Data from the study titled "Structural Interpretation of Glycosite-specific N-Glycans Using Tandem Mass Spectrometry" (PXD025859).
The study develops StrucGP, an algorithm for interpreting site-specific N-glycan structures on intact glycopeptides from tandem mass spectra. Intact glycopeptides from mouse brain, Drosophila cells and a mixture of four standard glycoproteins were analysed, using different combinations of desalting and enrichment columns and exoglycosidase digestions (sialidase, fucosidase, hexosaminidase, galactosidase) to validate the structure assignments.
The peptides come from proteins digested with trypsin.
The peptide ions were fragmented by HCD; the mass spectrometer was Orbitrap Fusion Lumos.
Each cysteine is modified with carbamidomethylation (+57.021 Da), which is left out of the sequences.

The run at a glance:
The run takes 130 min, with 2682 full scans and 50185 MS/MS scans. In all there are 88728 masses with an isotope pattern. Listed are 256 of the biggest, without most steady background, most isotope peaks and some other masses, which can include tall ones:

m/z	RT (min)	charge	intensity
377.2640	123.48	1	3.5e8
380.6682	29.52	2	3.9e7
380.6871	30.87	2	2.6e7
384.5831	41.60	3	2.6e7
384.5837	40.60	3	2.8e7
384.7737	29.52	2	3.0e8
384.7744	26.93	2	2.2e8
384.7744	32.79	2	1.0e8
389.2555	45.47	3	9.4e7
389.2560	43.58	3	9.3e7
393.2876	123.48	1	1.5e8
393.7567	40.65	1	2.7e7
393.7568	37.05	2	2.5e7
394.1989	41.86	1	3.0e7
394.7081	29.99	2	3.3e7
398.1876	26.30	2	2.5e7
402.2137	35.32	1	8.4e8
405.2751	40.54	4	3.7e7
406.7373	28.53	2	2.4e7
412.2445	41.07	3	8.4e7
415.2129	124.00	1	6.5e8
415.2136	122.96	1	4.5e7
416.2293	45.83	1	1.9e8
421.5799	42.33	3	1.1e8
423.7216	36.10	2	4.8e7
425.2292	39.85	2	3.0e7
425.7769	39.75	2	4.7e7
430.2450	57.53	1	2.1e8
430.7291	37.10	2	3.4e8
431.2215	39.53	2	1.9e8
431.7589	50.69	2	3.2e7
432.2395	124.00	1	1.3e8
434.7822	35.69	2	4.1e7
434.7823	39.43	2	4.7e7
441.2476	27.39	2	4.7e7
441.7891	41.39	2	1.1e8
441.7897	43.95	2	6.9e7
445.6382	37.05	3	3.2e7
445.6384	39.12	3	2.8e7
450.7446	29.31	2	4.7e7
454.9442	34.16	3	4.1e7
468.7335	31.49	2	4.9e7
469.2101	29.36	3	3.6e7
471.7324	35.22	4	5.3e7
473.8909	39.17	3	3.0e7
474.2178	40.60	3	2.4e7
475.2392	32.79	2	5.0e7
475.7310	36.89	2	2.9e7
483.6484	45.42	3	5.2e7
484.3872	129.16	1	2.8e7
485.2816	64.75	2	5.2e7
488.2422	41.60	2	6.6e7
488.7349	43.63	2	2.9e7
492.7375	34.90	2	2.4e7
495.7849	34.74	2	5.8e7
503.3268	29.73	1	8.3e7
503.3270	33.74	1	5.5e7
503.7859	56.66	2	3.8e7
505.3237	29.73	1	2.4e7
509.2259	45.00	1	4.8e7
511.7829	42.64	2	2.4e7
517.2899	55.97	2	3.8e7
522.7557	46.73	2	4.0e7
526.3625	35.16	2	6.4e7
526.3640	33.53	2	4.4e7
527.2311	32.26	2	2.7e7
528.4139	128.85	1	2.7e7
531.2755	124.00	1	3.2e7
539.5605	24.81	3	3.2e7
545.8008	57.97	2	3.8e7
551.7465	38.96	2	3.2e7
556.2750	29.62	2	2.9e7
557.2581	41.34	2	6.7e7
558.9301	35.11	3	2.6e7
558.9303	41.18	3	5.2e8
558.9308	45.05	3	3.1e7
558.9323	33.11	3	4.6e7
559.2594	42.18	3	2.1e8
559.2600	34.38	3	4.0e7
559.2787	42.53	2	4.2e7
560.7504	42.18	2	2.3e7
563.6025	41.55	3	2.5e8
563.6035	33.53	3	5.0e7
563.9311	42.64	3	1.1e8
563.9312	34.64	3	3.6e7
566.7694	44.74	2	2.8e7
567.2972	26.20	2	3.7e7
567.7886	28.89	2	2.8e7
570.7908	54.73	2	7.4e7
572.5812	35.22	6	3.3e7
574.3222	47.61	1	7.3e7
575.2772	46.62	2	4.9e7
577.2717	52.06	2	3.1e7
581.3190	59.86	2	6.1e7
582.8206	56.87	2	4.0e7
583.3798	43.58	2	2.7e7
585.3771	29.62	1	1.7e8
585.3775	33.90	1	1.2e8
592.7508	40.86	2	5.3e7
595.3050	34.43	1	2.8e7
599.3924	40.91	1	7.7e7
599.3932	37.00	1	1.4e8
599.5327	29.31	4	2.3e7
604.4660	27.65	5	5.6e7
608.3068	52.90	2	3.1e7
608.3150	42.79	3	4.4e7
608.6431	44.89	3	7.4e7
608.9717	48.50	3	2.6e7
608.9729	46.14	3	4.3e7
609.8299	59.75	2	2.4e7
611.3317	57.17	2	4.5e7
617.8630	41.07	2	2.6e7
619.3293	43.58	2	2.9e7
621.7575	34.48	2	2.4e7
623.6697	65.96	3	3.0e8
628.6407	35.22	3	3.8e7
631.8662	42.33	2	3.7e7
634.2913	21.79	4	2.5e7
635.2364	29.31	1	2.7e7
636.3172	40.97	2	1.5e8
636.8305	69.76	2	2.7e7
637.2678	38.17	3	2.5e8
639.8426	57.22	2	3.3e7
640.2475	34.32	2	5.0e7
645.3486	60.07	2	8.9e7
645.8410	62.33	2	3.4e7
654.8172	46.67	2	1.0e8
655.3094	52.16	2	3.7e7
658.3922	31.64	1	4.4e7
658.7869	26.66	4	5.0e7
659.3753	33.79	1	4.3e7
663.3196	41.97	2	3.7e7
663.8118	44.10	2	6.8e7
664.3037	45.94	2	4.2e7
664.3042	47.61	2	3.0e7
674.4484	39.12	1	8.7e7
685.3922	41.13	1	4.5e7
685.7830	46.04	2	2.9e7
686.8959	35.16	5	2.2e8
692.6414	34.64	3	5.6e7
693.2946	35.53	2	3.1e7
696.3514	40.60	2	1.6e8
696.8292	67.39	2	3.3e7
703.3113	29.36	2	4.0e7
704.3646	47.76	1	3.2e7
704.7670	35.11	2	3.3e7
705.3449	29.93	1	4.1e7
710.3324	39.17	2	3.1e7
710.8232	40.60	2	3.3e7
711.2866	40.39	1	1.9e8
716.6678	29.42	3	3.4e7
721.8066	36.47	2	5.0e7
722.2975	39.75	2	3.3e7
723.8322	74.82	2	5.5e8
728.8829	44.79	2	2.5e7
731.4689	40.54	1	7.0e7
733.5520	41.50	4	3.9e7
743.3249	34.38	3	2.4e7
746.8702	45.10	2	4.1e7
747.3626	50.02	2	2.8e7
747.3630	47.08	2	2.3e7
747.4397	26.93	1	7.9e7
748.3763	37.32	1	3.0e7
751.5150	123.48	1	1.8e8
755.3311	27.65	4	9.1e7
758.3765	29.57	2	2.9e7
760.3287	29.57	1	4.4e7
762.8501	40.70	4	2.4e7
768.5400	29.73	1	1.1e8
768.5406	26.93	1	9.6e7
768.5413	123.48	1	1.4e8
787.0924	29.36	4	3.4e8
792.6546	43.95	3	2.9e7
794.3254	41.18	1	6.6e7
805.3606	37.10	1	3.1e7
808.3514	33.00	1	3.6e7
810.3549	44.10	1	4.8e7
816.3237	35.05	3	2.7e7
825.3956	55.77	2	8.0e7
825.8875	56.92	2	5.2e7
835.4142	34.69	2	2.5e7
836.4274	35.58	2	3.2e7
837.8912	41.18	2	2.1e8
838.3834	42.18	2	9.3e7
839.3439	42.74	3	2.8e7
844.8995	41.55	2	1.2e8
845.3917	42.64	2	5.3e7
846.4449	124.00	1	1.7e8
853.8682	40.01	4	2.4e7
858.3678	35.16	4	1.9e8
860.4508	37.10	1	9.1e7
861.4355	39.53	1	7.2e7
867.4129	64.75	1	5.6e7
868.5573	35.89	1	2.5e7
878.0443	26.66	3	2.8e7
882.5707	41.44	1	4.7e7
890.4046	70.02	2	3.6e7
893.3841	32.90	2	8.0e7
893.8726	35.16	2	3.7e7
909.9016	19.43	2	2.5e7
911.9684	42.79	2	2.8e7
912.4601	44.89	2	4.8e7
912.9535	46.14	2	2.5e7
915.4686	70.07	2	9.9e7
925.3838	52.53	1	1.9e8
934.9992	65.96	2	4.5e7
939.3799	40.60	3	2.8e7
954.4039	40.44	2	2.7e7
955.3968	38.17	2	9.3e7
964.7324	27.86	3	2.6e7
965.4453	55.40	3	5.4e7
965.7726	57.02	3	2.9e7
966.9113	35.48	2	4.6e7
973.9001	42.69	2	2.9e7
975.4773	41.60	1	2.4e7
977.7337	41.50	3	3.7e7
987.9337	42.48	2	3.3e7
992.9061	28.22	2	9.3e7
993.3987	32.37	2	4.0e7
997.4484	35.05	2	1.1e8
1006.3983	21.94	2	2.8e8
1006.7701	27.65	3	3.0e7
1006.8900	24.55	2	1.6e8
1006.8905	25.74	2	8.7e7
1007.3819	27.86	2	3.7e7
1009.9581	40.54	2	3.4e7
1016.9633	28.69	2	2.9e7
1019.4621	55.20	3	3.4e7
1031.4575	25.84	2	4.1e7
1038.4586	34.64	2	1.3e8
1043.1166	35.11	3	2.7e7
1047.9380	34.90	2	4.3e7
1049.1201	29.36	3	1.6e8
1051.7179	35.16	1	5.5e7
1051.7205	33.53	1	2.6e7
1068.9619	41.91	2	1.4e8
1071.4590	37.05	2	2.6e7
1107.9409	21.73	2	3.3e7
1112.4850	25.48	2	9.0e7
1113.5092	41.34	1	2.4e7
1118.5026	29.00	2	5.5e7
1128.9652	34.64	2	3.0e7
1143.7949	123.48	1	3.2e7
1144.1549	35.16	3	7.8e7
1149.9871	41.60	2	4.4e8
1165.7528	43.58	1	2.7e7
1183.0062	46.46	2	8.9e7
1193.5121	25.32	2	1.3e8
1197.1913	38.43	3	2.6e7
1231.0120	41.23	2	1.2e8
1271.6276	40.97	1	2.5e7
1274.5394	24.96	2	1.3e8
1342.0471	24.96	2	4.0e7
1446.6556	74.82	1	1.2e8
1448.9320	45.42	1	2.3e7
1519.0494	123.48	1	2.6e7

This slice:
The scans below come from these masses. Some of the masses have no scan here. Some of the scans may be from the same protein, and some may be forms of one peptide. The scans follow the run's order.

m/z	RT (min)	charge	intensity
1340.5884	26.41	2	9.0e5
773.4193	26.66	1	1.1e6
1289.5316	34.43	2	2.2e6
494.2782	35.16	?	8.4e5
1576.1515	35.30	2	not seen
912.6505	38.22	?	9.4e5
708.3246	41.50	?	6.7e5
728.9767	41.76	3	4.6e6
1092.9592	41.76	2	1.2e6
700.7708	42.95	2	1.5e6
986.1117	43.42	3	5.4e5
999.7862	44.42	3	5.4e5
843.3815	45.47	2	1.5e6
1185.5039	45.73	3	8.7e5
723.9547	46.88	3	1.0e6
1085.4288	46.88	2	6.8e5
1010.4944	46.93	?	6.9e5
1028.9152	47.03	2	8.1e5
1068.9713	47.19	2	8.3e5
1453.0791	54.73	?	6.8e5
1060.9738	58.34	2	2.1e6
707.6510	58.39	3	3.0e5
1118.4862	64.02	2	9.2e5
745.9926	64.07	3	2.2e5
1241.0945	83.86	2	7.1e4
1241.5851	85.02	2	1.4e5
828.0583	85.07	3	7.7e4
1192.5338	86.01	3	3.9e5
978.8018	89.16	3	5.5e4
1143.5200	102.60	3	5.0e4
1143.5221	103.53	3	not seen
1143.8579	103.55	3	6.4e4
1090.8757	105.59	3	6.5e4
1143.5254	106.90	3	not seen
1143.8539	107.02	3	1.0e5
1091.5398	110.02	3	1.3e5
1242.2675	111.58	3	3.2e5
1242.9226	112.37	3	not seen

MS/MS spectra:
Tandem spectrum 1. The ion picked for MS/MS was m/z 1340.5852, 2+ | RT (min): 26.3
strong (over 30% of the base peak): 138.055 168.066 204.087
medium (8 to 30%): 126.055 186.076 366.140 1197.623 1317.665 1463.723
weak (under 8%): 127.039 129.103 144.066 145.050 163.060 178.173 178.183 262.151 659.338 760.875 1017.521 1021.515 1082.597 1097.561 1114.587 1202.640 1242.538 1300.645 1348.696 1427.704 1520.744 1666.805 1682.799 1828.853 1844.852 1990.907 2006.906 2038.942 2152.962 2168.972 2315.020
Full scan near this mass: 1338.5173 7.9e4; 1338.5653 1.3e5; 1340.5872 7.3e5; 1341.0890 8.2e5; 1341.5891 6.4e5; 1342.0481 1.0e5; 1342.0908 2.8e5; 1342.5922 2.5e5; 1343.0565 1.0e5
Best candidate: unknown

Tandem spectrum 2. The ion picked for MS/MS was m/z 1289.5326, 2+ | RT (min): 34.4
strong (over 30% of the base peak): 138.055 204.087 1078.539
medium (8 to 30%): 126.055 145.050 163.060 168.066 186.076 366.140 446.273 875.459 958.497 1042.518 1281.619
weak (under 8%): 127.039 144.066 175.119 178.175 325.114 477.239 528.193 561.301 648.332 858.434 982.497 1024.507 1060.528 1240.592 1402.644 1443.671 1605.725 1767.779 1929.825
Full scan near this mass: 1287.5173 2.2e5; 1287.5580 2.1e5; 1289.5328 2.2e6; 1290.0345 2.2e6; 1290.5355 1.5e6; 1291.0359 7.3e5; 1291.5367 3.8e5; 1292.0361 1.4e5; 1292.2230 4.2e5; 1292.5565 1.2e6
Best candidate: NLSDSLAR carrying about 1703 Da of N-glycan of unsettled composition
Match probability: 0.90
Explained peaks: y_1 = 175.119; y_4 = 446.273; y_5 = 561.301; y_6 = 648.332; oxonium HexNAc fragment = 138.055; oxonium HexNAc fragment = 144.066; oxonium HexNAc-2H2O = 168.066; oxonium HexNAc-H2O = 186.076; oxonium HexNAc = 204.087; oxonium HexHexNAc = 366.140; oxonium Hex2HexNAc = 528.193; Y0 = 875.459; Y1 = 1078.539; Y2 = 1281.619; Y3 = 1443.671; Y4 = 1605.725; Y5 = 1767.779

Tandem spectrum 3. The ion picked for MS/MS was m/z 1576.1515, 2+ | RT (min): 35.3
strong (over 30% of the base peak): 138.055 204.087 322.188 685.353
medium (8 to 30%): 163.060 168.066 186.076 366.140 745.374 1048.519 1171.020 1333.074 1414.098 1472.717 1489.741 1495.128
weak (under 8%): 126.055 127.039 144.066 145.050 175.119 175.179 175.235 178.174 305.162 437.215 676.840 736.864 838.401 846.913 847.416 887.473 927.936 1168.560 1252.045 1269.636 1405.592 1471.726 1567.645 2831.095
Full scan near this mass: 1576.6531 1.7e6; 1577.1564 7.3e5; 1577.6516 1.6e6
Best candidate: RN[Glycan:HexNAc2Hex9]ESHLIDFR
Match probability: 0.90
Explained peaks: y_1 = 175.119; y_2 = 322.188; y_3 = 437.215; y_7 = 887.473; y_2-NH3 = 305.162; oxonium HexNAc fragment = 138.055; oxonium HexNAc fragment = 144.066; oxonium HexNAc-2H2O = 168.066; oxonium HexNAc-H2O = 186.076; oxonium HexNAc = 204.087; oxonium HexHexNAc = 366.140; Y1++ = 745.374; Y2++ = 846.913; Y3++ = 927.936; Y1 = 1489.741; Y2++ isotope = 847.416

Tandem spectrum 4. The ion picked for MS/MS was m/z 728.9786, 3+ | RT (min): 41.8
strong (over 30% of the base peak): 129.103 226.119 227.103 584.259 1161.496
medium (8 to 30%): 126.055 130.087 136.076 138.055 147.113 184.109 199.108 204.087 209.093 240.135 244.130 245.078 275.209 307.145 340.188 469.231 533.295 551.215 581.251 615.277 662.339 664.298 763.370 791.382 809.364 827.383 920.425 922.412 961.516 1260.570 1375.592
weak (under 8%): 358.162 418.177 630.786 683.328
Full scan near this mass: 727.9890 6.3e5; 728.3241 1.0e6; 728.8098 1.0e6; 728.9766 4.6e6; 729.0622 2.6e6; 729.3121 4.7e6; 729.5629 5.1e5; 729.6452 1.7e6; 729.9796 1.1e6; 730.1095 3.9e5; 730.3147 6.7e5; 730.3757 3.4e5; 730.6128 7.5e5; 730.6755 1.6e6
Best candidate: DKPEIEDVGS[Phospho]DEEEEEKK
Match probability: 0.99
Explained peaks: y_1 = 147.113; y_2 = 275.209; y_4 = 533.295; y_5 = 662.339; y_6 = 791.382; y_7 = 920.425; b_2 = 244.130; b_7 = 827.383; y_1-H2O = 129.103; y_1-NH3 = 130.087; y_10-H3PO4 = 1161.496; y_10-H3PO4++ = 581.251; y_11-H3PO4 = 1260.570; y_11-H3PO4++ = 630.786; y_12-H3PO4 = 1375.592; y_16-H3PO4++ = 922.412; b_2-H2O = 226.119; b_2-NH3 = 227.103; b_7-H2O = 809.364; b_11-H3PO4++ = 584.259; int. ED = 245.078; int. PEI = 340.188; int. IED = 358.162; int. PEIE = 469.231; int. PEIEDV = 683.328

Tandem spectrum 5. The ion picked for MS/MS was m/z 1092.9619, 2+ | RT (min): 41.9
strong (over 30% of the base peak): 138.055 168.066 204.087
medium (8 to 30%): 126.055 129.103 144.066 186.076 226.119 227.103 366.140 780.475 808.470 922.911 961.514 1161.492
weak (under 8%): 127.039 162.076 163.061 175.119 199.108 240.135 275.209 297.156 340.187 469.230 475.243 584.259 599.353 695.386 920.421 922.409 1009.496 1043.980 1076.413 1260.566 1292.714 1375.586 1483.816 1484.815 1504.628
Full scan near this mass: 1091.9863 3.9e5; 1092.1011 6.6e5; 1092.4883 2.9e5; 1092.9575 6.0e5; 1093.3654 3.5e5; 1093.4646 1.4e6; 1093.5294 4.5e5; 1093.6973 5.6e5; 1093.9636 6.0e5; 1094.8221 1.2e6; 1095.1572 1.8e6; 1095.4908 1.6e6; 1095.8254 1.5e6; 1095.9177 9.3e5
Best candidate: DKPEIEDVGS[Phospho]DEEEEEKK
Match probability: 0.90
Explained peaks: y_2 = 275.209; y_7 = 920.421; y_1-H2O = 129.103; y_10-H3PO4 = 1161.492; y_11-H3PO4 = 1260.566; y_12-H3PO4 = 1375.586; y_13-H3PO4 = 1504.628; y_16-H3PO4++ = 922.409; b_2-H2O = 226.119; b_2-NH3 = 227.103; b_11-H3PO4++ = 584.259; precursor-H3PO4++ = 1043.980; y_16-H3PO4++ isotope = 922.911

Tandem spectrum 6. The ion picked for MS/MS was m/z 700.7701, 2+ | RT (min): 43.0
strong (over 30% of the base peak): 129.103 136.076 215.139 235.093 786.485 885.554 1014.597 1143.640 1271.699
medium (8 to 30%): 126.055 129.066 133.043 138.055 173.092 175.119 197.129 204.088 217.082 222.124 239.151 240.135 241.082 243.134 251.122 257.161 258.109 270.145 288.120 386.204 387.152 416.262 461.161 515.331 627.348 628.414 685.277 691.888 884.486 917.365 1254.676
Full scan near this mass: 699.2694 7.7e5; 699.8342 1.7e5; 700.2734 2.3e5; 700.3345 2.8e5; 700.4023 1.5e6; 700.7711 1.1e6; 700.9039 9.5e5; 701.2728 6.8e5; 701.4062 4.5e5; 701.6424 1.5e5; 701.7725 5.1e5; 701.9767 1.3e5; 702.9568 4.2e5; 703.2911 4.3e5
Best candidate: EIYCHMTCATD
Match probability: 0.60
Explained peaks: y_2 = 235.093; b_2 = 243.134; y_2-H2O = 217.082; y_3-H2O = 288.120; b_5-H2O = 685.277; b_7-H2O = 917.365; a_2 = 215.139; int. YCH = 461.161; immonium C(cam) = 133.043; immonium Y = 136.076

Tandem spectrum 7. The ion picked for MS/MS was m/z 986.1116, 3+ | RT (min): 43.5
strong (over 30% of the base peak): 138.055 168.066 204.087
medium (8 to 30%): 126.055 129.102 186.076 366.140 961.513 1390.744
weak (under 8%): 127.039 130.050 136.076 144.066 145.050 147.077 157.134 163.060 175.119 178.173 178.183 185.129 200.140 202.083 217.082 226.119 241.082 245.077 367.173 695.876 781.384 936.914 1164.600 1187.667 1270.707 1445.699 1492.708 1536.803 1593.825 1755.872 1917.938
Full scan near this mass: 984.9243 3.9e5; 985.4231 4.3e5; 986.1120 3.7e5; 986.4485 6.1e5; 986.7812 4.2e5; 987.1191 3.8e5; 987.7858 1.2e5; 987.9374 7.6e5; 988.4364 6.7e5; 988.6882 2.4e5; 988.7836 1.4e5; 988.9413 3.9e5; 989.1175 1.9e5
Best candidate: none found

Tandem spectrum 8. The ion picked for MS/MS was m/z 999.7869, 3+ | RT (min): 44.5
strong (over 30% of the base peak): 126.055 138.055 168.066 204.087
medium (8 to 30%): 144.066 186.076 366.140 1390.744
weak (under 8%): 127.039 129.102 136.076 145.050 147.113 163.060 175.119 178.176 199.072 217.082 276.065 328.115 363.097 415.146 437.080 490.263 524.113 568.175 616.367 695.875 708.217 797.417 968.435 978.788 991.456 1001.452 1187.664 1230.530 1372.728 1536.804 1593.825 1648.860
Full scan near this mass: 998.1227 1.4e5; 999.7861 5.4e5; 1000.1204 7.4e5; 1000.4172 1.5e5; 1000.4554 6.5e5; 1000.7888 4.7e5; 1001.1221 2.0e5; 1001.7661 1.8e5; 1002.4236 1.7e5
Best candidate: KN[Glycan:HexNAc5Hex4Fuc1]ITDLVEGAK
Match probability: 0.90
Explained peaks: y_1 = 147.113; y_6 = 616.367; y_1-H2O = 129.102; oxonium HexNAc fragment = 138.055; oxonium HexNAc fragment = 144.066; oxonium HexNAc-2H2O = 168.066; oxonium HexNAc-H2O = 186.076; oxonium HexNAc = 204.087; oxonium HexHexNAc = 366.140; Y1++ = 695.875; Y2++ = 797.417; Y0 = 1187.664; Y1 = 1390.744; Y1+Fuc = 1536.804; Y2 = 1593.825; int. TD-H2O = 199.072; int. TD = 217.082

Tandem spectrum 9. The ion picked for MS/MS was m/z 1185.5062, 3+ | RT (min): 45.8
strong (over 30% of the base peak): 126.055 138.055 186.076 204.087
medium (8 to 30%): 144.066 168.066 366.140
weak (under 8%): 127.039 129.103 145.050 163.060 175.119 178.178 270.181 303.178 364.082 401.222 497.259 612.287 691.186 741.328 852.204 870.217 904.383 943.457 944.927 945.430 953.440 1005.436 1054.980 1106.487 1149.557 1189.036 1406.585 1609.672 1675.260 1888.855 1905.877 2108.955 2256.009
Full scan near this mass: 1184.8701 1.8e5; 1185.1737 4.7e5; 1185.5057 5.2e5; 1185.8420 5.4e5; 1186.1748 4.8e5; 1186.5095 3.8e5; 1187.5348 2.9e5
Best candidate: GVLMVGNETTYEDGHGAR plus an N-glycan near 1648 Da; its composition is open, taking the precursor as the M+1 isotope peak
Match probability: 0.90
Explained peaks: y_1 = 175.119; y_3 = 303.178; y_5 = 497.259; y_6 = 612.287; y_7 = 741.328; y_9 = 1005.436; y_10 = 1106.487; y_13 = 1406.585; b_3 = 270.181; b_4 = 401.222; a_2 = 129.103; oxonium HexNAc fragment = 138.055; oxonium HexNAc fragment = 144.066; oxonium HexNAc-2H2O = 168.066; oxonium HexNAc-H2O = 186.076; oxonium HexNAc = 204.087; oxonium HexHexNAc = 366.140; Y0++ = 953.440; Y1++ = 1054.980; Y0 = 1905.877; Y1 = 2108.955

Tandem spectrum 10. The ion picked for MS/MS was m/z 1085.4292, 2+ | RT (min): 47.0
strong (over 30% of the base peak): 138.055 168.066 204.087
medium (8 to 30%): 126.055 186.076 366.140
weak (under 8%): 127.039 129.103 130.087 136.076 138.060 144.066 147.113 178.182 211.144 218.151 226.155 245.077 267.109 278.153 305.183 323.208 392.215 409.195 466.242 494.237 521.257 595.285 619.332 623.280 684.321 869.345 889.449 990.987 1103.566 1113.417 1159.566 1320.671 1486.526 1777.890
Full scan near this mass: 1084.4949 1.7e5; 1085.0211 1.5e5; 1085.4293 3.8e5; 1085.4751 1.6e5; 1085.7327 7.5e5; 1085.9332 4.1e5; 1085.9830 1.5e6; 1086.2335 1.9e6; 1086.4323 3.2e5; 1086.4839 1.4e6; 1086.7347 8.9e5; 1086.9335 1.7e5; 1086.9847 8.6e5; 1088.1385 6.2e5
Best candidate: GLGEHEMDEDEEDYESSAK
Match probability: 0.90
Explained peaks: y_1 = 147.113; y_2 = 218.151; y_3 = 305.183; y_4 = 392.215; y_5 = 521.257; y_6 = 684.321; b_5 = 494.237; b_6 = 623.280; b_8 = 869.345; b_10 = 1113.417; b_13 = 1486.526; y_1-H2O = 129.103; y_1-NH3 = 130.087; a_5 = 466.242; a_6 = 595.285; immonium Y = 136.076

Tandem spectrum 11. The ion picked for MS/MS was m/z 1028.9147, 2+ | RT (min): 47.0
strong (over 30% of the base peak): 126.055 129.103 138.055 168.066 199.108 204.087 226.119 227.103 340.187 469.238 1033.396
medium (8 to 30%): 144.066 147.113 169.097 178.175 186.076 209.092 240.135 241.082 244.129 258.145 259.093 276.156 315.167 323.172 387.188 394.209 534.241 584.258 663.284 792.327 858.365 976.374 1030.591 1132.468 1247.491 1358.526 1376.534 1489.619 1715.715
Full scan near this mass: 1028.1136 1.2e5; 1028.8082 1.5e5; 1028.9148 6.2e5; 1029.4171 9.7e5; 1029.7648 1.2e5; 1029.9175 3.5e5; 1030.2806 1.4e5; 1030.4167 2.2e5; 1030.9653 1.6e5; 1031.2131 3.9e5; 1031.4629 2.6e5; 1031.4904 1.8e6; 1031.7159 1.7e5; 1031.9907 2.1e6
Relative to scan 4, the neutral mass is about 128.10 Da lighter. The peaks in common include that scan's b_2 and y_1. Shifted by that mass: that scan's y_5 to 534.241 (y_4 here), y_6 to 663.284 (y_5 here), y_7 to 792.327 (y_6 here).
Best candidate: DKPEIEDVGS[Phospho]DEEEEEK
Match probability: 0.99
Explained peaks: y_1 = 147.113; y_2 = 276.156; y_4 = 534.241; y_5 = 663.284; y_6 = 792.327; b_2 = 244.129; y_1-H2O = 129.103; y_2-H2O = 258.145; y_3-H2O = 387.188; y_8-H3PO4 = 976.374; y_9-H3PO4 = 1033.396; y_13-H3PO4 = 1489.619; y_15-H3PO4 = 1715.715; y_15-H3PO4++ = 858.365; b_2-H2O = 226.119; b_2-NH3 = 227.103; b_3-H2O = 323.172; b_11-H2O = 1247.491; b_11-H3PO4++ = 584.258; b_12-H2O = 1376.534; int. EE-H2O = 241.082; int. EE = 259.093; int. PEI = 340.187

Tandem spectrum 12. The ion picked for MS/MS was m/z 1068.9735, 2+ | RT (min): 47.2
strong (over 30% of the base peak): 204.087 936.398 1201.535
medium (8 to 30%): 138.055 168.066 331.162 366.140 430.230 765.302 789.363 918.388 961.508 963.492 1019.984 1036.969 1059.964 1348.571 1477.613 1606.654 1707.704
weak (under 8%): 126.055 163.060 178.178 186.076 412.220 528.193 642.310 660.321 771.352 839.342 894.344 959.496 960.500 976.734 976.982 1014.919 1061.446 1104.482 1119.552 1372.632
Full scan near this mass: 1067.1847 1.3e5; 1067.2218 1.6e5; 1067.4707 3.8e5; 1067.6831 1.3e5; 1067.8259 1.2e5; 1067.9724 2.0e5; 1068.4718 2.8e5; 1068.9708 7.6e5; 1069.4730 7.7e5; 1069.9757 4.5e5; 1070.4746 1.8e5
Best candidate: TSAAVTEEM[Oxidation]PPLEGDDDTSR
Match probability: 0.90
Explained peaks: y_7 = 765.302; y_8 = 894.344; y_10 = 1104.482; y_11 = 1201.535; y_12 = 1348.571; y_13 = 1477.613; y_14 = 1606.654; y_15 = 1707.704; b_4 = 331.162; b_5 = 430.230; b_7 = 660.321; b_8 = 789.363; b_9 = 936.398; b_13 = 1372.632; b_5-H2O = 412.220; b_7-H2O = 642.310; b_8-H2O = 771.352; b_9-H2O = 918.388; precursor-CH4SO++ = 1036.969; precursor-H2O++ = 1059.964

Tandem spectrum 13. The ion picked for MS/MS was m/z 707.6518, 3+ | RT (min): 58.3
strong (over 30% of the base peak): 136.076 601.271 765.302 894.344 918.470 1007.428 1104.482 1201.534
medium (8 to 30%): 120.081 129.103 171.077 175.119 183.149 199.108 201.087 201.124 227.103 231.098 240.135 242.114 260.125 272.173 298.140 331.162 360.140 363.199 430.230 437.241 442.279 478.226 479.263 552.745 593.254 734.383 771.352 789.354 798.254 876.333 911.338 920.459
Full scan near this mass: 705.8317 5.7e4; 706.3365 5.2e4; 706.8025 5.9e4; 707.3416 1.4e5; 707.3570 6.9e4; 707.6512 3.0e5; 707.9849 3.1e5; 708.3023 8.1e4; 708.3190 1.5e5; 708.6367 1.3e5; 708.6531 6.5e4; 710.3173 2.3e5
Relative to scan 12, the neutral mass is about 16.00 Da lighter. Shared peaks include scan 12's b_4, b_5, y_7, y_8, y_10 and y_11.
Best candidate: TSAAVTEEMPPLEGDDDTSR
Match probability: 0.99
Explained peaks: y_1 = 175.119; y_3 = 363.199; y_4 = 478.226; y_5 = 593.254; y_7 = 765.302; y_8 = 894.344; y_9 = 1007.428; y_10 = 1104.482; y_10++ = 552.745; y_11 = 1201.534; y_11++ = 601.271; b_3 = 260.125; b_4 = 331.162; b_5 = 430.230; y_8-H2O = 876.333; b_2-H2O = 171.077; b_3-H2O = 242.114; b_8-H2O = 771.352; int. VT = 201.124; int. TE = 231.098; int. TEE = 360.140; int. PPLE = 437.241

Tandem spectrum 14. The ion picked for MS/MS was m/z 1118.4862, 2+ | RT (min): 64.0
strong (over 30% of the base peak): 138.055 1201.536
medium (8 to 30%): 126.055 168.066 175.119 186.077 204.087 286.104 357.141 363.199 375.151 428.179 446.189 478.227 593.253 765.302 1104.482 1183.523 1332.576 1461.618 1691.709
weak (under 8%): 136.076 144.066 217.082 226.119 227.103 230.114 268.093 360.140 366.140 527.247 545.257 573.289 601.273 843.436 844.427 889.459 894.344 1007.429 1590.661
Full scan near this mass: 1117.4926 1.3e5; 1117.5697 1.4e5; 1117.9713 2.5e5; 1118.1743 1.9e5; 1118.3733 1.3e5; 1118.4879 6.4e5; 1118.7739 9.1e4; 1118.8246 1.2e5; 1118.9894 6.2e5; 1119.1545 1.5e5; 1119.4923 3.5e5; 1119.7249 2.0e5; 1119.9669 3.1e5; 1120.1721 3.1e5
Compared with scan 13, the neutral mass is about 115.02 Da heavier. Recurring here: scan 13's y_4, y_5, y_7, y_8, y_9, y_10, y_11 and y_11++. Shifted by that mass: that scan's b_3 to 375.151 (b_4 here), b_4 to 446.189 (b_5 here), b_5 to 545.257 (b_6 here).
Best candidate: DTSAAVTEEMPPLEGDDDTSR
Match probability: 0.99
Explained peaks: y_1 = 175.119; y_3 = 363.199; y_4 = 478.227; y_5 = 593.253; y_7 = 765.302; y_8 = 894.344; y_9 = 1007.429; y_10 = 1104.482; y_11 = 1201.536; y_11++ = 601.273; y_12 = 1332.576; y_13 = 1461.618; y_14 = 1590.661; y_15 = 1691.709; b_2 = 217.082; b_4 = 375.151; b_5 = 446.189; b_6 = 545.257; y_11-H2O = 1183.523; b_3-H2O = 286.104; b_4-H2O = 357.141; b_5-H2O = 428.179; b_6-H2O = 527.247; int. SAA = 230.114; int. TEE = 360.140

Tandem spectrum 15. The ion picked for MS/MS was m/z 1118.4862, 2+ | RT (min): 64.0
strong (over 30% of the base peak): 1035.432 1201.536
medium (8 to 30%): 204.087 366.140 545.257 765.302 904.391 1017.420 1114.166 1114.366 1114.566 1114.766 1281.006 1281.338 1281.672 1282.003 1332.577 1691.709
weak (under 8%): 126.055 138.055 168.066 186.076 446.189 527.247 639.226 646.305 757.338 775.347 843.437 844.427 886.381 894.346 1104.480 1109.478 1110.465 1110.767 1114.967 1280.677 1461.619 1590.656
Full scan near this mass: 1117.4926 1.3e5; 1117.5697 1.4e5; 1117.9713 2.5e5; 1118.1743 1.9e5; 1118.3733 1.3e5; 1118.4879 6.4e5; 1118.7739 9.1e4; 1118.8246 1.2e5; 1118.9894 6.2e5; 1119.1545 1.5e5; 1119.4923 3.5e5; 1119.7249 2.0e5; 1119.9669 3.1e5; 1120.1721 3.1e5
Same precursor as scan 14 and at about the same time. The peaks in common include scan 14's y_7, y_8, y_10, y_11, y_12, y_13, y_14 and y_15.
Best candidate: DTSAAVTEEMPPLEGDDDTSR
Match probability: 0.90
Explained peaks: y_7 = 765.302; y_8 = 894.346; y_10 = 1104.480; y_11 = 1201.536; y_12 = 1332.577; y_13 = 1461.619; y_14 = 1590.656; y_15 = 1691.709; b_5 = 446.189; b_6 = 545.257; b_7 = 646.305; b_8 = 775.347; b_9 = 904.391; b_10 = 1035.432; b_6-H2O = 527.247; b_8-H2O = 757.338; b_9-H2O = 886.381; b_10-H2O = 1017.420; precursor-H2O++ = 1109.478

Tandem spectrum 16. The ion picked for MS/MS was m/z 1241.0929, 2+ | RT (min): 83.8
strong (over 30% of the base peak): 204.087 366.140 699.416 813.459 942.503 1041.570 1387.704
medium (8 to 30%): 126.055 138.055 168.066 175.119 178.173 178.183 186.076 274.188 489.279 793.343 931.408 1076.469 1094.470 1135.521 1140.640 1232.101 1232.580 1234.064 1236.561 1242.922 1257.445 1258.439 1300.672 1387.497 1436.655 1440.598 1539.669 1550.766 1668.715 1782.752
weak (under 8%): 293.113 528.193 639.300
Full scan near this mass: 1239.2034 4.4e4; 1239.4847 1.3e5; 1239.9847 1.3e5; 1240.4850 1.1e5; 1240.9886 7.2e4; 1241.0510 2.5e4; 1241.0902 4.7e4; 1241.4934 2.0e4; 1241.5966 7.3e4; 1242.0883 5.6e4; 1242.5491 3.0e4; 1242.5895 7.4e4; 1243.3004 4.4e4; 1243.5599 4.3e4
Best candidate: VLMEDDDLYSCVVENPISQVR
Match probability: 0.99
Explained peaks: y_1 = 175.119; y_2 = 274.188; y_4 = 489.279; y_6 = 699.416; y_7 = 813.459; y_8 = 942.503; y_9 = 1041.570; y_10 = 1140.640; y_11 = 1300.672; y_12 = 1387.704; y_13 = 1550.766; b_8 = 931.408; b_9 = 1094.470; b_12 = 1440.598; b_13 = 1539.669; b_14 = 1668.715; b_15 = 1782.752; b_9-H2O = 1076.469; precursor-NH3++ = 1232.580

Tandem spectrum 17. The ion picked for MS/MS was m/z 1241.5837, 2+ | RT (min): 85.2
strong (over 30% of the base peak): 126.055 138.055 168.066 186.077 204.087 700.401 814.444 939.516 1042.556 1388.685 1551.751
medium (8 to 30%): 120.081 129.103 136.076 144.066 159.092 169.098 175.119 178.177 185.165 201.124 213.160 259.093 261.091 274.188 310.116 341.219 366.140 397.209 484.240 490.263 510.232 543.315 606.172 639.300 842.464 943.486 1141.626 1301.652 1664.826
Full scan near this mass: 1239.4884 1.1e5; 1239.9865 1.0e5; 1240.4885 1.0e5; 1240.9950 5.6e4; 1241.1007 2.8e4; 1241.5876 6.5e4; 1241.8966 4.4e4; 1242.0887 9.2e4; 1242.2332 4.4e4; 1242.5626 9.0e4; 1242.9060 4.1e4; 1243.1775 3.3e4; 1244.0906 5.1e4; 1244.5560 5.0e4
Compared with scan 16, the neutral mass is about 0.98 Da heavier. The peaks in common include that scan's y_1 and y_2. Shifted by that mass: that scan's y_4 to 490.263, y_6 to 700.401, y_7 to 814.444, y_8 to 943.486, y_9 to 1042.556.
Best candidate: VLMEDDDLYSCVVENPISQ[Deamidated]VR
Match probability: 0.98
Explained peaks: y_1 = 175.119; y_2 = 274.188; y_4 = 490.263; y_6 = 700.401; y_7 = 814.444; y_8 = 943.486; y_9 = 1042.556; y_10 = 1141.626; y_11 = 1301.652; y_12 = 1388.685; y_13 = 1551.751; y_14 = 1664.826; b_2 = 213.160; a_2 = 185.165; immonium Y = 136.076

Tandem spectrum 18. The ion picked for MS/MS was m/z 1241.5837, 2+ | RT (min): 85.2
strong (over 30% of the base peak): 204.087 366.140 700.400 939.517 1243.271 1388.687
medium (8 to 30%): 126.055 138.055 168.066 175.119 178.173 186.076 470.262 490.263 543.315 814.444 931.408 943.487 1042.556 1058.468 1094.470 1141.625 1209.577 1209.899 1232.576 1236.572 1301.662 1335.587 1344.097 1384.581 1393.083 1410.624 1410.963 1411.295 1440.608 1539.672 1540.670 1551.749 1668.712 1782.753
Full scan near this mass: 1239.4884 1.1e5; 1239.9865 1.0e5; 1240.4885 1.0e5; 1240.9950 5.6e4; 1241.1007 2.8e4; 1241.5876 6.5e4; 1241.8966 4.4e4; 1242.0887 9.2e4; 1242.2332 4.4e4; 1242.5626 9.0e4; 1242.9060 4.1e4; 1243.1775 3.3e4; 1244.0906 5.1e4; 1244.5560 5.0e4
Same precursor as scan 17 and at about the same time. Recurring here: that scan's y_6, y_7, y_8, y_9, y_10, y_11, y_12 and y_13.
Best candidate: VLMEDDDLYSCVVENPISQ[Deamidated]VR
Match probability: 0.95
Explained peaks: y_1 = 175.119; y_4 = 490.263; y_6 = 700.400; y_7 = 814.444; y_8 = 943.487; y_9 = 1042.556; y_10 = 1141.625; y_11 = 1301.662; y_12 = 1388.687; y_13 = 1551.749; b_8 = 931.408; b_9 = 1094.470; b_12 = 1440.608; b_13 = 1539.672; b_14 = 1668.712; b_15 = 1782.753; precursor-H2O++ = 1232.576; b_13 isotope = 1540.670

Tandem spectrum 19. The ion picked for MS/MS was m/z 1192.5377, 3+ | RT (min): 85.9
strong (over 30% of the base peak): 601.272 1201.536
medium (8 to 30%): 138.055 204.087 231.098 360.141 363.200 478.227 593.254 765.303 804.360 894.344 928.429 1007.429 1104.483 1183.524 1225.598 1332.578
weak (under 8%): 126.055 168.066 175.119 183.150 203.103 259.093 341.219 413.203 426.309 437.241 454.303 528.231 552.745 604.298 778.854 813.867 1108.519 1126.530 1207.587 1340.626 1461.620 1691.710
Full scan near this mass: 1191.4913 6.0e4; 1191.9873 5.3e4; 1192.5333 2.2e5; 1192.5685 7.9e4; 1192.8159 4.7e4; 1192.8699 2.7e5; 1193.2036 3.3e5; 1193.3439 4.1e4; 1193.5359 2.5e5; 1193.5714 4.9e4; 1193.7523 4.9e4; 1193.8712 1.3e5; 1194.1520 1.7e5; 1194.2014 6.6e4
Against scan 14, the neutral mass is about 1339.63 Da heavier. Shared peaks include scan 14's y_8, y_9, y_10, y_11, y_11++, y_12, y_13 and y_15.
Best candidate: LGLGIDEDDPTVDDTSAAVTEEMPPLEGDDDTSR
Match probability: 0.99
Explained peaks: y_1 = 175.119; y_3 = 363.200; y_4 = 478.227; y_5 = 593.254; y_7 = 765.303; y_8 = 894.344; y_9 = 1007.429; y_10 = 1104.483; y_10++ = 552.745; y_11 = 1201.536; y_11++ = 601.272; y_12 = 1332.578; y_13 = 1461.620; y_15 = 1691.710; b_4 = 341.219; b_5 = 454.303; b_9 = 928.429; b_11 = 1126.530; b_12 = 1225.598; b_13 = 1340.626; y_11-H2O = 1183.524; b_11-H2O = 1108.519; b_12-H2O = 1207.587; a_5 = 426.309; int. TE-CO = 203.103; int. TE = 231.098; int. EE = 259.093; int. TEE = 360.141; int. DPTV = 413.203; int. PPLE = 437.241; int. PTVDD = 528.231

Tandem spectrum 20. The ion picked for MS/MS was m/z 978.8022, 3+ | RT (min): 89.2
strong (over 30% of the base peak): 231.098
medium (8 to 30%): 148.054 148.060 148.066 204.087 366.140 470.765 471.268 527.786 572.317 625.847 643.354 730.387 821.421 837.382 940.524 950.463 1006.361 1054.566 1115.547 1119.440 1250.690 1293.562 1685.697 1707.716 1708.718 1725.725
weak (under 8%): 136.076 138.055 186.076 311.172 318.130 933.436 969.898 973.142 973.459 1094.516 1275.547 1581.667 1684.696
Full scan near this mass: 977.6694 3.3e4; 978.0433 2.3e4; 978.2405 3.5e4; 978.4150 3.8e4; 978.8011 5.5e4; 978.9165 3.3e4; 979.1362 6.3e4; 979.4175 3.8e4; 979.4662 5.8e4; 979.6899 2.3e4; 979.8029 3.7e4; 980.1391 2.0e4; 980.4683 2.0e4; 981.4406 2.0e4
Best candidate: SESDSAGTTWTAVFDEPVNPLSATPGAAR
Match probability: 0.90
Explained peaks: y_5 = 471.268; y_6 = 572.317; y_7 = 643.354; y_8 = 730.387; y_10 = 940.524; y_10++ = 470.765; y_11 = 1054.566; y_11++ = 527.786; y_13 = 1250.690; y_13++ = 625.847; y_16++ = 821.421; b_13 = 1293.562; b_16 = 1684.696; b_13-H2O = 1275.547; int. PVN = 311.172; b_16 isotope = 1685.697

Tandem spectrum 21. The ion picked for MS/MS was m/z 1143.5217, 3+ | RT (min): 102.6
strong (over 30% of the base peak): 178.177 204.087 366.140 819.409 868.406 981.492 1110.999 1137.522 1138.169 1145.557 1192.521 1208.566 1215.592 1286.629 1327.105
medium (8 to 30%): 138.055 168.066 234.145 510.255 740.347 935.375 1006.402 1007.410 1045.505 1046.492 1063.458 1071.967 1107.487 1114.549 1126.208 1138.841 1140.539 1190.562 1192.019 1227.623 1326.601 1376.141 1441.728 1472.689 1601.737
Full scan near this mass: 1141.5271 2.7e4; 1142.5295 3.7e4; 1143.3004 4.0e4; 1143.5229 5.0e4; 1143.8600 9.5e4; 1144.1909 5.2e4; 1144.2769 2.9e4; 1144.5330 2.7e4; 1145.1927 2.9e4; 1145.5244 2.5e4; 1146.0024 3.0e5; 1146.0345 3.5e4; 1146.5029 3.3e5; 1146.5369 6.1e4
Best candidate: SPLTICFPEYPGSNTYEDAAAYIQTQ[Deamidated]FESK
Match probability: 0.85
Explained peaks: y_2 = 234.145; y_4 = 510.255; y_6 = 740.347; y_7 = 868.406; y_8 = 981.492; y_10 = 1215.592; y_11 = 1286.629; y_13 = 1472.689; y_14 = 1601.737; y_20++ = 1110.999; b_7 = 819.409; b_9 = 1045.505; b_10 = 1208.566; b_10-H2O = 1190.562; precursor-H2O+++ = 1137.522

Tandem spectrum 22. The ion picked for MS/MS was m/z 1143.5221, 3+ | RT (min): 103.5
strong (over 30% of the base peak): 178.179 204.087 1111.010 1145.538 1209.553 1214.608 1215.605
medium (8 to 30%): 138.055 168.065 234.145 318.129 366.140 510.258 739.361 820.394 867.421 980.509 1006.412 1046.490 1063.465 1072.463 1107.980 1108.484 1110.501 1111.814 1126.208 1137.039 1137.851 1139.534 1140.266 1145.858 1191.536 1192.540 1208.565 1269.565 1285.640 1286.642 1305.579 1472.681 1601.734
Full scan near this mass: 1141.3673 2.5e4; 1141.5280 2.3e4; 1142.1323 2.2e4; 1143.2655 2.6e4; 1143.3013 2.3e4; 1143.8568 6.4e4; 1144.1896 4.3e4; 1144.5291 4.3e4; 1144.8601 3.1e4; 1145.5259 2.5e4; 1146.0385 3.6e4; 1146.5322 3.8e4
Best candidate: no confident match

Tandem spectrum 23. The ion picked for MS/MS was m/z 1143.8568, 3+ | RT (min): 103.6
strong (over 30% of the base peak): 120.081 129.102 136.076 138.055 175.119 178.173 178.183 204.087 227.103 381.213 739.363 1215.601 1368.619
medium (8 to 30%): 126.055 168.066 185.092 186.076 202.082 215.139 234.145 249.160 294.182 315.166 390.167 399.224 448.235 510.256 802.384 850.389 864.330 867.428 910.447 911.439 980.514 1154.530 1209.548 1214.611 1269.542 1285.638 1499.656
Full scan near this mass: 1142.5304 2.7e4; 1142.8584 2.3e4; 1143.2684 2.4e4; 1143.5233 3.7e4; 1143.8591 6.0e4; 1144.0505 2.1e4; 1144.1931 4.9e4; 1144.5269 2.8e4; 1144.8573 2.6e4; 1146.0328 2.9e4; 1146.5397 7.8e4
Best candidate: SPLTICFPEYPGSN[Deamidated]TYEDAAAYIQTQFESK with an M+1 precursor
Match probability: 0.90
Explained peaks: y_2 = 234.145; y_4 = 510.256; y_6 = 739.363; y_7 = 867.428; y_8 = 980.514; y_10 = 1214.611; y_11 = 1285.638; b_2 = 185.092; b_4 = 399.224; y_1-H2O = 129.102; y_7-NH3 = 850.389; b_4-H2O = 381.213; int. PEY = 390.167; immonium F = 120.081; immonium Y = 136.076

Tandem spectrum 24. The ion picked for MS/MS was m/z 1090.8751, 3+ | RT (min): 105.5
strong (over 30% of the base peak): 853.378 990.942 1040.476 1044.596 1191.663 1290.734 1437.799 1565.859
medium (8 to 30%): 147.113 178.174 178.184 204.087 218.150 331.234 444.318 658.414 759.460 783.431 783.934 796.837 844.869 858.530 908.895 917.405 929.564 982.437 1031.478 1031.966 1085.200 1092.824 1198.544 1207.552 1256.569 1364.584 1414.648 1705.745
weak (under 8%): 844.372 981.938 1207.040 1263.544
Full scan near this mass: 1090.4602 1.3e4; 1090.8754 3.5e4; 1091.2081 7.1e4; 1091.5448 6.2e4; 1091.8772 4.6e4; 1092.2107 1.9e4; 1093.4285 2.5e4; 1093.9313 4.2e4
Best candidate: EVYSHVTCATDTNNIQFVFDAVTDVIIAK
Match probability: 0.99
Explained peaks: y_1 = 147.113; y_2 = 218.150; y_3 = 331.234; y_4 = 444.318; y_6 = 658.414; y_7 = 759.460; y_8 = 858.530; y_9 = 929.564; y_10 = 1044.596; y_11 = 1191.663; y_12 = 1290.734; y_13 = 1437.799; y_14 = 1565.859; y_14++ = 783.431; b_12 = 1364.584; b_14++ = 796.837; b_15 = 1705.745; b_15++ = 853.378; b_16++ = 917.405; b_17++ = 990.942; b_18++ = 1040.476; b_21++ = 1207.040; b_22++ = 1256.569; b_15-H2O++ = 844.372; b_15-NH3++ = 844.869; b_16-NH3++ = 908.895; b_17-H2O++ = 981.938; b_17-NH3++ = 982.437; b_18-H2O++ = 1031.478; b_18-NH3++ = 1031.966; precursor-NH3+++ = 1085.200; y_14++ isotope = 783.934

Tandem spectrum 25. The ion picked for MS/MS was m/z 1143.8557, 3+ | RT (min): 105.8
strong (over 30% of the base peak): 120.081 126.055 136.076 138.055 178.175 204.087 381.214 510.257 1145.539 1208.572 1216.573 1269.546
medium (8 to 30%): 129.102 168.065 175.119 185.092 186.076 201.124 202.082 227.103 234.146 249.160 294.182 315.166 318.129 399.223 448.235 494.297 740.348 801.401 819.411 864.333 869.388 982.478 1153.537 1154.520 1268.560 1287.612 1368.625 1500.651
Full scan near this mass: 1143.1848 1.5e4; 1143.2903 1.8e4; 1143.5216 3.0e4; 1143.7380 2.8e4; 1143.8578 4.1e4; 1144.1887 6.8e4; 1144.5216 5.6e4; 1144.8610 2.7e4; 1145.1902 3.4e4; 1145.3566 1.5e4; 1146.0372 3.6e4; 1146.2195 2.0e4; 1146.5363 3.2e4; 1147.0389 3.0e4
Compared with scan 21, this peptide measures about 1.00 Da heavier. Shared peaks include that scan's b_7, b_10, y_2, y_4 and y_6. Shifted by that mass: that scan's y_7 to 869.388, y_8 to 982.478, y_10 to 1216.573, y_11 to 1287.612.
Best candidate: SPLTICFPEYPGSNTYEDAAAYIQ[Deamidated]TQ[Deamidated]FESK
Match probability: 0.90
Explained peaks: y_2 = 234.146; y_4 = 510.257; y_6 = 740.348; y_7 = 869.388; y_8 = 982.478; y_9 = 1145.539; y_10 = 1216.573; y_11 = 1287.612; b_2 = 185.092; b_4 = 399.223; b_7 = 819.411; b_10 = 1208.572; y_1-H2O = 129.102; b_4-H2O = 381.214; b_5-H2O = 494.297; b_7-H2O = 801.401; int. SN = 202.082; int. PE = 227.103; immonium F = 120.081; immonium Y = 136.076

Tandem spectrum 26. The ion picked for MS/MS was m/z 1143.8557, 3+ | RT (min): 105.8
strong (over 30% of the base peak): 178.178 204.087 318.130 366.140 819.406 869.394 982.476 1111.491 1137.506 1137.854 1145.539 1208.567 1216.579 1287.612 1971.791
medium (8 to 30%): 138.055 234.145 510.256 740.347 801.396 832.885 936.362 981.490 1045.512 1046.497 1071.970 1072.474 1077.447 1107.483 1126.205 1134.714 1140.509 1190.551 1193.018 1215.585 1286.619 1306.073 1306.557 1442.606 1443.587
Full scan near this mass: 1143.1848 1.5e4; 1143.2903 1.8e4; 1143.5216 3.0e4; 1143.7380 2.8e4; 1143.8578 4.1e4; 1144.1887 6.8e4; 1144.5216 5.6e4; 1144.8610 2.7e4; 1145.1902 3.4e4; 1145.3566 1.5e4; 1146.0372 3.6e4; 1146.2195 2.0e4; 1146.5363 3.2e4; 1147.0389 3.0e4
Same precursor as scan 25 and at about the same time. Shared peaks include scan 25's y_2, y_4, y_6, y_7, y_8, y_9, y_10 and y_11.
Best candidate: SPLTICFPEYPGSNTYEDAAAYIQ[Deamidated]TQ[Deamidated]FESK
Match probability: 0.90
Explained peaks: y_2 = 234.145; y_4 = 510.256; y_6 = 740.347; y_7 = 869.394; y_8 = 982.476; y_9 = 1145.539; y_10 = 1216.579; y_11 = 1287.612; y_20++ = 1111.491; y_21++ = 1193.018; y_23++ = 1306.073; b_7 = 819.406; b_9 = 1045.512; b_10 = 1208.567; b_7-H2O = 801.396; b_10-H2O = 1190.551; precursor-H2O+++ = 1137.854

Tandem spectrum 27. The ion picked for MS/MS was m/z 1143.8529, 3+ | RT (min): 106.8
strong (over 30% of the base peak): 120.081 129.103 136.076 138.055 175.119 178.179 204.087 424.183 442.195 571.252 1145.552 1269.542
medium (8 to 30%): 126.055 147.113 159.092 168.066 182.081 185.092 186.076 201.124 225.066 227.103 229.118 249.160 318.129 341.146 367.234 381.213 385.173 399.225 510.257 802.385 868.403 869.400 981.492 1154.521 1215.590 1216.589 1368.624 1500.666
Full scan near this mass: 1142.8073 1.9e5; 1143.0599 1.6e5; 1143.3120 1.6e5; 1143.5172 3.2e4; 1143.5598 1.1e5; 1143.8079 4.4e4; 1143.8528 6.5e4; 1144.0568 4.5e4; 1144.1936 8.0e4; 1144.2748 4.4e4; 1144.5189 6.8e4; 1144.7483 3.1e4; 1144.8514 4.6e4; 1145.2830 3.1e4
Best candidate: SPLTICFPEYPGSN[Deamidated]TYEDAAAYIQTQ[Deamidated]FESK
Match probability: 0.25
Other possibilities: SPLTICFPEYPGSN[Deamidated]TYEDAAAYIQ[Deamidated]TQFESK (0.20)
The doubt is over which residue is modified.
Explained peaks (best match): y_1 = 147.113; y_4 = 510.257; y_7 = 868.403; y_8 = 981.492; y_10 = 1215.590; b_2 = 185.092; b_4 = 399.225; y_1-H2O = 129.103; b_4-H2O = 381.213; immonium F = 120.081; immonium Y = 136.076; y_10 isotope = 1216.589

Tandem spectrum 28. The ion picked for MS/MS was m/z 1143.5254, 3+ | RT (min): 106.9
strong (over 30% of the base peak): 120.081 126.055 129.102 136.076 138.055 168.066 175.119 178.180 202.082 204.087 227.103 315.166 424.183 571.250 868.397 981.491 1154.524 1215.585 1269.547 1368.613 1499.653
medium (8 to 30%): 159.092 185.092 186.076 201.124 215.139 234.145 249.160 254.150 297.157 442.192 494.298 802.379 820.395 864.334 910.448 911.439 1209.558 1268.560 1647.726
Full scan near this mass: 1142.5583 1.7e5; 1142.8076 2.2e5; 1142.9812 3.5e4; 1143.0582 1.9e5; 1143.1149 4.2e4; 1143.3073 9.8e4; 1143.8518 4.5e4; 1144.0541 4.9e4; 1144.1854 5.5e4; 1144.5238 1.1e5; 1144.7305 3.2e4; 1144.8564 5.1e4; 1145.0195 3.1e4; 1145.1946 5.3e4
Best candidate: SPLTICFPEYPGSNTYEDAAAYIQ[Deamidated]TQFESK
Match probability: 0.30
Other possibilities: SPLTICFPEYPGSNTYEDAAAYIQTQ[Deamidated]FESK (0.25)
The doubt is over which residue is modified.
Explained peaks (best match): y_2 = 234.145; y_8 = 981.491; y_10 = 1215.585; b_2 = 185.092; y_1-H2O = 129.102; b_5-H2O = 494.298; b_15-NH3 = 1647.726; immonium F = 120.081; immonium Y = 136.076

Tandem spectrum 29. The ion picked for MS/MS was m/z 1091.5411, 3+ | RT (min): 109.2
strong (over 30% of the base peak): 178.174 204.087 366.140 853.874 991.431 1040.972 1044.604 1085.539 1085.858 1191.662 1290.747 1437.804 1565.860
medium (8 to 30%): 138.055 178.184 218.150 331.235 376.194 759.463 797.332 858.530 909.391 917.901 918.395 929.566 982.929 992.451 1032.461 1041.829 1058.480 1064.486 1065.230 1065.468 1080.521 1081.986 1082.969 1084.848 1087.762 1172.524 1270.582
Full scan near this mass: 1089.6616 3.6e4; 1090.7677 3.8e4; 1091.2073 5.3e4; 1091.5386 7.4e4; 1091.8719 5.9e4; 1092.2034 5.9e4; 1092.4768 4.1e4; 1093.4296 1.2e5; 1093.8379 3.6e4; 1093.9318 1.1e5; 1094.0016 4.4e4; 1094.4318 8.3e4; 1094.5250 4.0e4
Best candidate: EVYSHVTCATDTN[Deamidated]NIQFVFDAVTDVIIAK with an M+1 precursor
Match probability: 0.90
Explained peaks: y_2 = 218.150; y_3 = 331.235; y_7 = 759.463; y_8 = 858.530; y_9 = 929.566; y_10 = 1044.604; y_11 = 1191.662; y_12 = 1290.747; y_13 = 1437.804; y_14 = 1565.860; b_14++ = 797.332; b_15++ = 853.874; b_16++ = 917.901; b_17++ = 991.431; b_18++ = 1040.972; b_16-NH3++ = 909.391; b_17-NH3++ = 982.929; b_18-NH3++ = 1032.461; precursor-NH3+++ = 1085.539; b_16++ isotope = 918.395

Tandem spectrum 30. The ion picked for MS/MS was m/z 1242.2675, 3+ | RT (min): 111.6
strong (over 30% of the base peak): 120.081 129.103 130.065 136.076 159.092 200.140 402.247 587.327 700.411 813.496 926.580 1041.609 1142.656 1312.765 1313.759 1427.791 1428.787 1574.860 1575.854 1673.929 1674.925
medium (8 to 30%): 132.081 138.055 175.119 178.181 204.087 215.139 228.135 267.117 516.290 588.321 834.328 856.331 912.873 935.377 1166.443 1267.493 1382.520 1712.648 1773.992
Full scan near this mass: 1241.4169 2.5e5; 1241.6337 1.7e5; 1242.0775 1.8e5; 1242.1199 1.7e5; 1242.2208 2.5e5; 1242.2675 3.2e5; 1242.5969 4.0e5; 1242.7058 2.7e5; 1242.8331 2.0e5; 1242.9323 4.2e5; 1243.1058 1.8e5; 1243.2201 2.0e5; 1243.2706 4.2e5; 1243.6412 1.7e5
Best candidate: EIYCHMTCATDTNNIQVVFDAVTDIIIANNLR
Match probability: 0.99
Explained peaks: y_1 = 175.119; y_3 = 402.247; y_4 = 516.290; y_5 = 587.327; y_6 = 700.411; y_7 = 813.496; y_8 = 926.580; y_9 = 1041.609; y_10 = 1142.656; y_12 = 1312.765; y_13 = 1427.791; y_14 = 1574.860; y_15 = 1673.929; b_6 = 834.328; b_7 = 935.377; b_9 = 1166.443; b_10 = 1267.493; b_11 = 1382.520; b_14++ = 856.331; b_15++ = 912.873; a_2 = 215.139; int. NI-CO = 200.140; int. NI = 228.135; immonium F = 120.081; immonium Y = 136.076; y_12 isotope = 1313.759; y_13 isotope = 1428.787; y_14 isotope = 1575.854; y_15 isotope = 1674.925

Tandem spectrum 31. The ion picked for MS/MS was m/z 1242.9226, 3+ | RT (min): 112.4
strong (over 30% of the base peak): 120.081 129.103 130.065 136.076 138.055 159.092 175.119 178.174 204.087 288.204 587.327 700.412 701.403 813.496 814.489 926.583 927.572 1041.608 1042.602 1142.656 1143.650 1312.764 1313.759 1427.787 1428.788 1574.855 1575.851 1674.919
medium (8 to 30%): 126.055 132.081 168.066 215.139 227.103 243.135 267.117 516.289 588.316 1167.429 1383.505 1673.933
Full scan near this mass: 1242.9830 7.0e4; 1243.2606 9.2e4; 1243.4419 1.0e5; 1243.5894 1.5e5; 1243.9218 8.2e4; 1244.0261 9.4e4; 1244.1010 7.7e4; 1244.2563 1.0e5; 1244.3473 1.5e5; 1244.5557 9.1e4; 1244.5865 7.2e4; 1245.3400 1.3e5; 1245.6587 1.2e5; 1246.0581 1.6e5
Best candidate: EIYCHMTCATDTNNIQ[Deamidated]VVFDAVTDIIIANN[Deamidated]LR
Match probability: 0.25
Other possibilities: EIYCHMTCATDTN[Deamidated]NIQVVFDAVTDIIIANN[Deamidated]LR (0.25); EIYCHMTCATDTNN[Deamidated]IQVVFDAVTDIIIANN[Deamidated]LR (0.25)
The doubt is over which residue is modified.
Explained peaks (best match): y_1 = 175.119; y_2 = 288.204; y_5 = 588.316; y_6 = 701.403; y_7 = 814.489; y_8 = 927.572; y_9 = 1042.602; y_10 = 1143.650; y_12 = 1313.759; y_13 = 1428.788; y_14 = 1575.851; y_15 = 1674.919; b_2 = 243.135; a_2 = 215.139; immonium F = 120.081; immonium Y = 136.076

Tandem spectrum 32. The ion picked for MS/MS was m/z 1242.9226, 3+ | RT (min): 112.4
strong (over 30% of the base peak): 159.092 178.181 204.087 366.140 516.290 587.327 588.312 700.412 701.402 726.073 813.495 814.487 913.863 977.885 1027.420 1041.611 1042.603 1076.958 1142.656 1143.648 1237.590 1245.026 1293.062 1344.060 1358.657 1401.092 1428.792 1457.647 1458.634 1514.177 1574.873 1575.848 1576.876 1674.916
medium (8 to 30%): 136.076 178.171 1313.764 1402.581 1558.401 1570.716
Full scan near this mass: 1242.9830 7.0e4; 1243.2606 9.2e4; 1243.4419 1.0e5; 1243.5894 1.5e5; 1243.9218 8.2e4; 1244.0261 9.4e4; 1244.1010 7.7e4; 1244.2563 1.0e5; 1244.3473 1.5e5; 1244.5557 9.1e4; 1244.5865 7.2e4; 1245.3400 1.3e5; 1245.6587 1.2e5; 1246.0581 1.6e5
Best candidate: EIYCHMTCATDTN[Deamidated]N[Deamidated]IQVVFDAVTDIIIANNLR
Match probability: 0.50
Other possibilities: EIYCHMTCATDTN[Deamidated]NIQ[Deamidated]VVFDAVTDIIIANNLR (0.10); EIYCHMTCATDTNN[Deamidated]IQ[Deamidated]VVFDAVTDIIIANNLR (0.10)
The doubt is over which residue is modified.
Explained peaks (best match): y_4 = 516.290; y_5 = 587.327; y_6 = 700.412; y_7 = 813.495; y_9 = 1041.611; y_10 = 1142.656; y_14 = 1574.873; b_15++ = 913.863; b_16++ = 977.885; b_17++ = 1027.420; b_18++ = 1076.958; b_22++ = 1293.062; b_24++ = 1401.092; b_25++ = 1457.647; b_26++ = 1514.177; b_27++ = 1570.716; immonium Y = 136.076

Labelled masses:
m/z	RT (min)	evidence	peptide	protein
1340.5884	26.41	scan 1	unassigned	-
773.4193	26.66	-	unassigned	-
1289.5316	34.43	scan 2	NLSDSLAR carrying about 1703 Da of N-glycan of unsettled composition	Ggt7
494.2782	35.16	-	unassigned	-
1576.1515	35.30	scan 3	RN[Glycan:HexNAc2Hex9]ESHLIDFR	Ggt7
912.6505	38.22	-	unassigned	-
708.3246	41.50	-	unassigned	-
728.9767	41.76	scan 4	DKPEIEDVGS[Phospho]DEEEEEKK	Hsp90aa1
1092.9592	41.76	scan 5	DKPEIEDVGS[Phospho]DEEEEEKK	Hsp90aa1
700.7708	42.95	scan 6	EIYCHMTCATD (uncertain)	Gnao1, if the peptide is right
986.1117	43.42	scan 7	unassigned	-
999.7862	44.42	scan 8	KN[Glycan:HexNAc5Hex4Fuc1]ITDLVEGAK	Slc44a2
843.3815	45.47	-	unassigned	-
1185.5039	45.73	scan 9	GVLMVGNETTYEDGHGAR, glycosylated (about 1648 Da of glycan, composition uncertain), taking the precursor as the M+1 isotope peak	Slc44a2
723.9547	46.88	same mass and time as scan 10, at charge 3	GLGEHEMDEDEEDYESSAK	Lnpep
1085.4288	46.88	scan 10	GLGEHEMDEDEEDYESSAK	Lnpep
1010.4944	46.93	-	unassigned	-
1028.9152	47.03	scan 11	DKPEIEDVGS[Phospho]DEEEEEK	Hsp90aa1
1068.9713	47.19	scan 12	TSAAVTEEM[Oxidation]PPLEGDDDTSR	Hsp90aa1 (or a close relative)
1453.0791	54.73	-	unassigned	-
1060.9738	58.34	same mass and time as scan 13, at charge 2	TSAAVTEEMPPLEGDDDTSR	Hsp90aa1 (or a close relative)
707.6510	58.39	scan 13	TSAAVTEEMPPLEGDDDTSR	Hsp90aa1 (or a close relative)
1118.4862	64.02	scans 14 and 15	DTSAAVTEEMPPLEGDDDTSR	Hsp90aa1 (or a close relative)
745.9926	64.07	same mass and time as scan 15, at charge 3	DTSAAVTEEMPPLEGDDDTSR	Hsp90aa1 (or a close relative)
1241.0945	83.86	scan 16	VLMEDDDLYSCVVENPISQVR	Hepacam
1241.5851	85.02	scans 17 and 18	VLMEDDDLYSCVVENPISQ[Deamidated]VR	Hepacam
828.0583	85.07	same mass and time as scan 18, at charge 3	VLMEDDDLYSCVVENPISQ[Deamidated]VR	Hepacam
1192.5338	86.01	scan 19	LGLGIDEDDPTVDDTSAAVTEEMPPLEGDDDTSR	Hsp90aa1
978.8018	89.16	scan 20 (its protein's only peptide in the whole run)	SESDSAGTTWTAVFDEPVNPLSATPGAAR	Ppp6r2 (rests on one peptide)
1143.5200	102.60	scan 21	SPLTICFPEYPGSNTYEDAAAYIQTQ[Deamidated]FESK	Gnao1
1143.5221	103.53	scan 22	unassigned	-
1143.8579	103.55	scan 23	SPLTICFPEYPGSN[Deamidated]TYEDAAAYIQTQFESK with an M+1 precursor	Gnao1
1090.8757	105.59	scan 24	EVYSHVTCATDTNNIQFVFDAVTDVIIAK	a variant or close relative of Gnao1
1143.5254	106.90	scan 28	SPLTICFPEYPGSNTYEDAAAYIQ[Deamidated]TQFESK (only a guess)	Gnao1, if the peptide is right
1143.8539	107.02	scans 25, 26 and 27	SPLTICFPEYPGSNTYEDAAAYIQ[Deamidated]TQ[Deamidated]FESK	Gnao1
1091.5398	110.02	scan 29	EVYSHVTCATDTN[Deamidated]NIQFVFDAVTDVIIAK with an M+1 precursor	a variant or close relative of Gnao1
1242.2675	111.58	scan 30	EIYCHMTCATDTNNIQVVFDAVTDIIIANNLR	Gnao1
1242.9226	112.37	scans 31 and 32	EIYCHMTCATDTN[Deamidated]N[Deamidated]IQVVFDAVTDIIIANNLR (only a guess)	Gnao1, if the peptide is right

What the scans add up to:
- Scans 2 and 3: 2 peptides of Glutathione hydrolase 7 (Ggt7, Q99JP7). These scans cover residues 197-206 and 586-593 of its 662 residues.
- Scans 4, 5, 11, 12, 13, 14, 15 and 19: 5 peptides of Heat shock protein HSP 90-alpha (Hsp90aa1, P07901). These scans cover residues 254-271 and 695-728 of its 733 residues. 2 of the peptides could also come from a close relative.
- Scans 8 and 9: 2 peptides of Choline transporter-like protein 2 (Slc44a2, Q8BY89). These scans cover residues 181-209 of its 706 residues.
- Scans 21, 23, 24, 25, 26, 29 and 30: 3 peptides of Guanine nucleotide-binding protein G(o) subunit alpha (Gnao1, P18872) or of its close relatives. Scans 6, 27, 28, 31 and 32 may belong here too.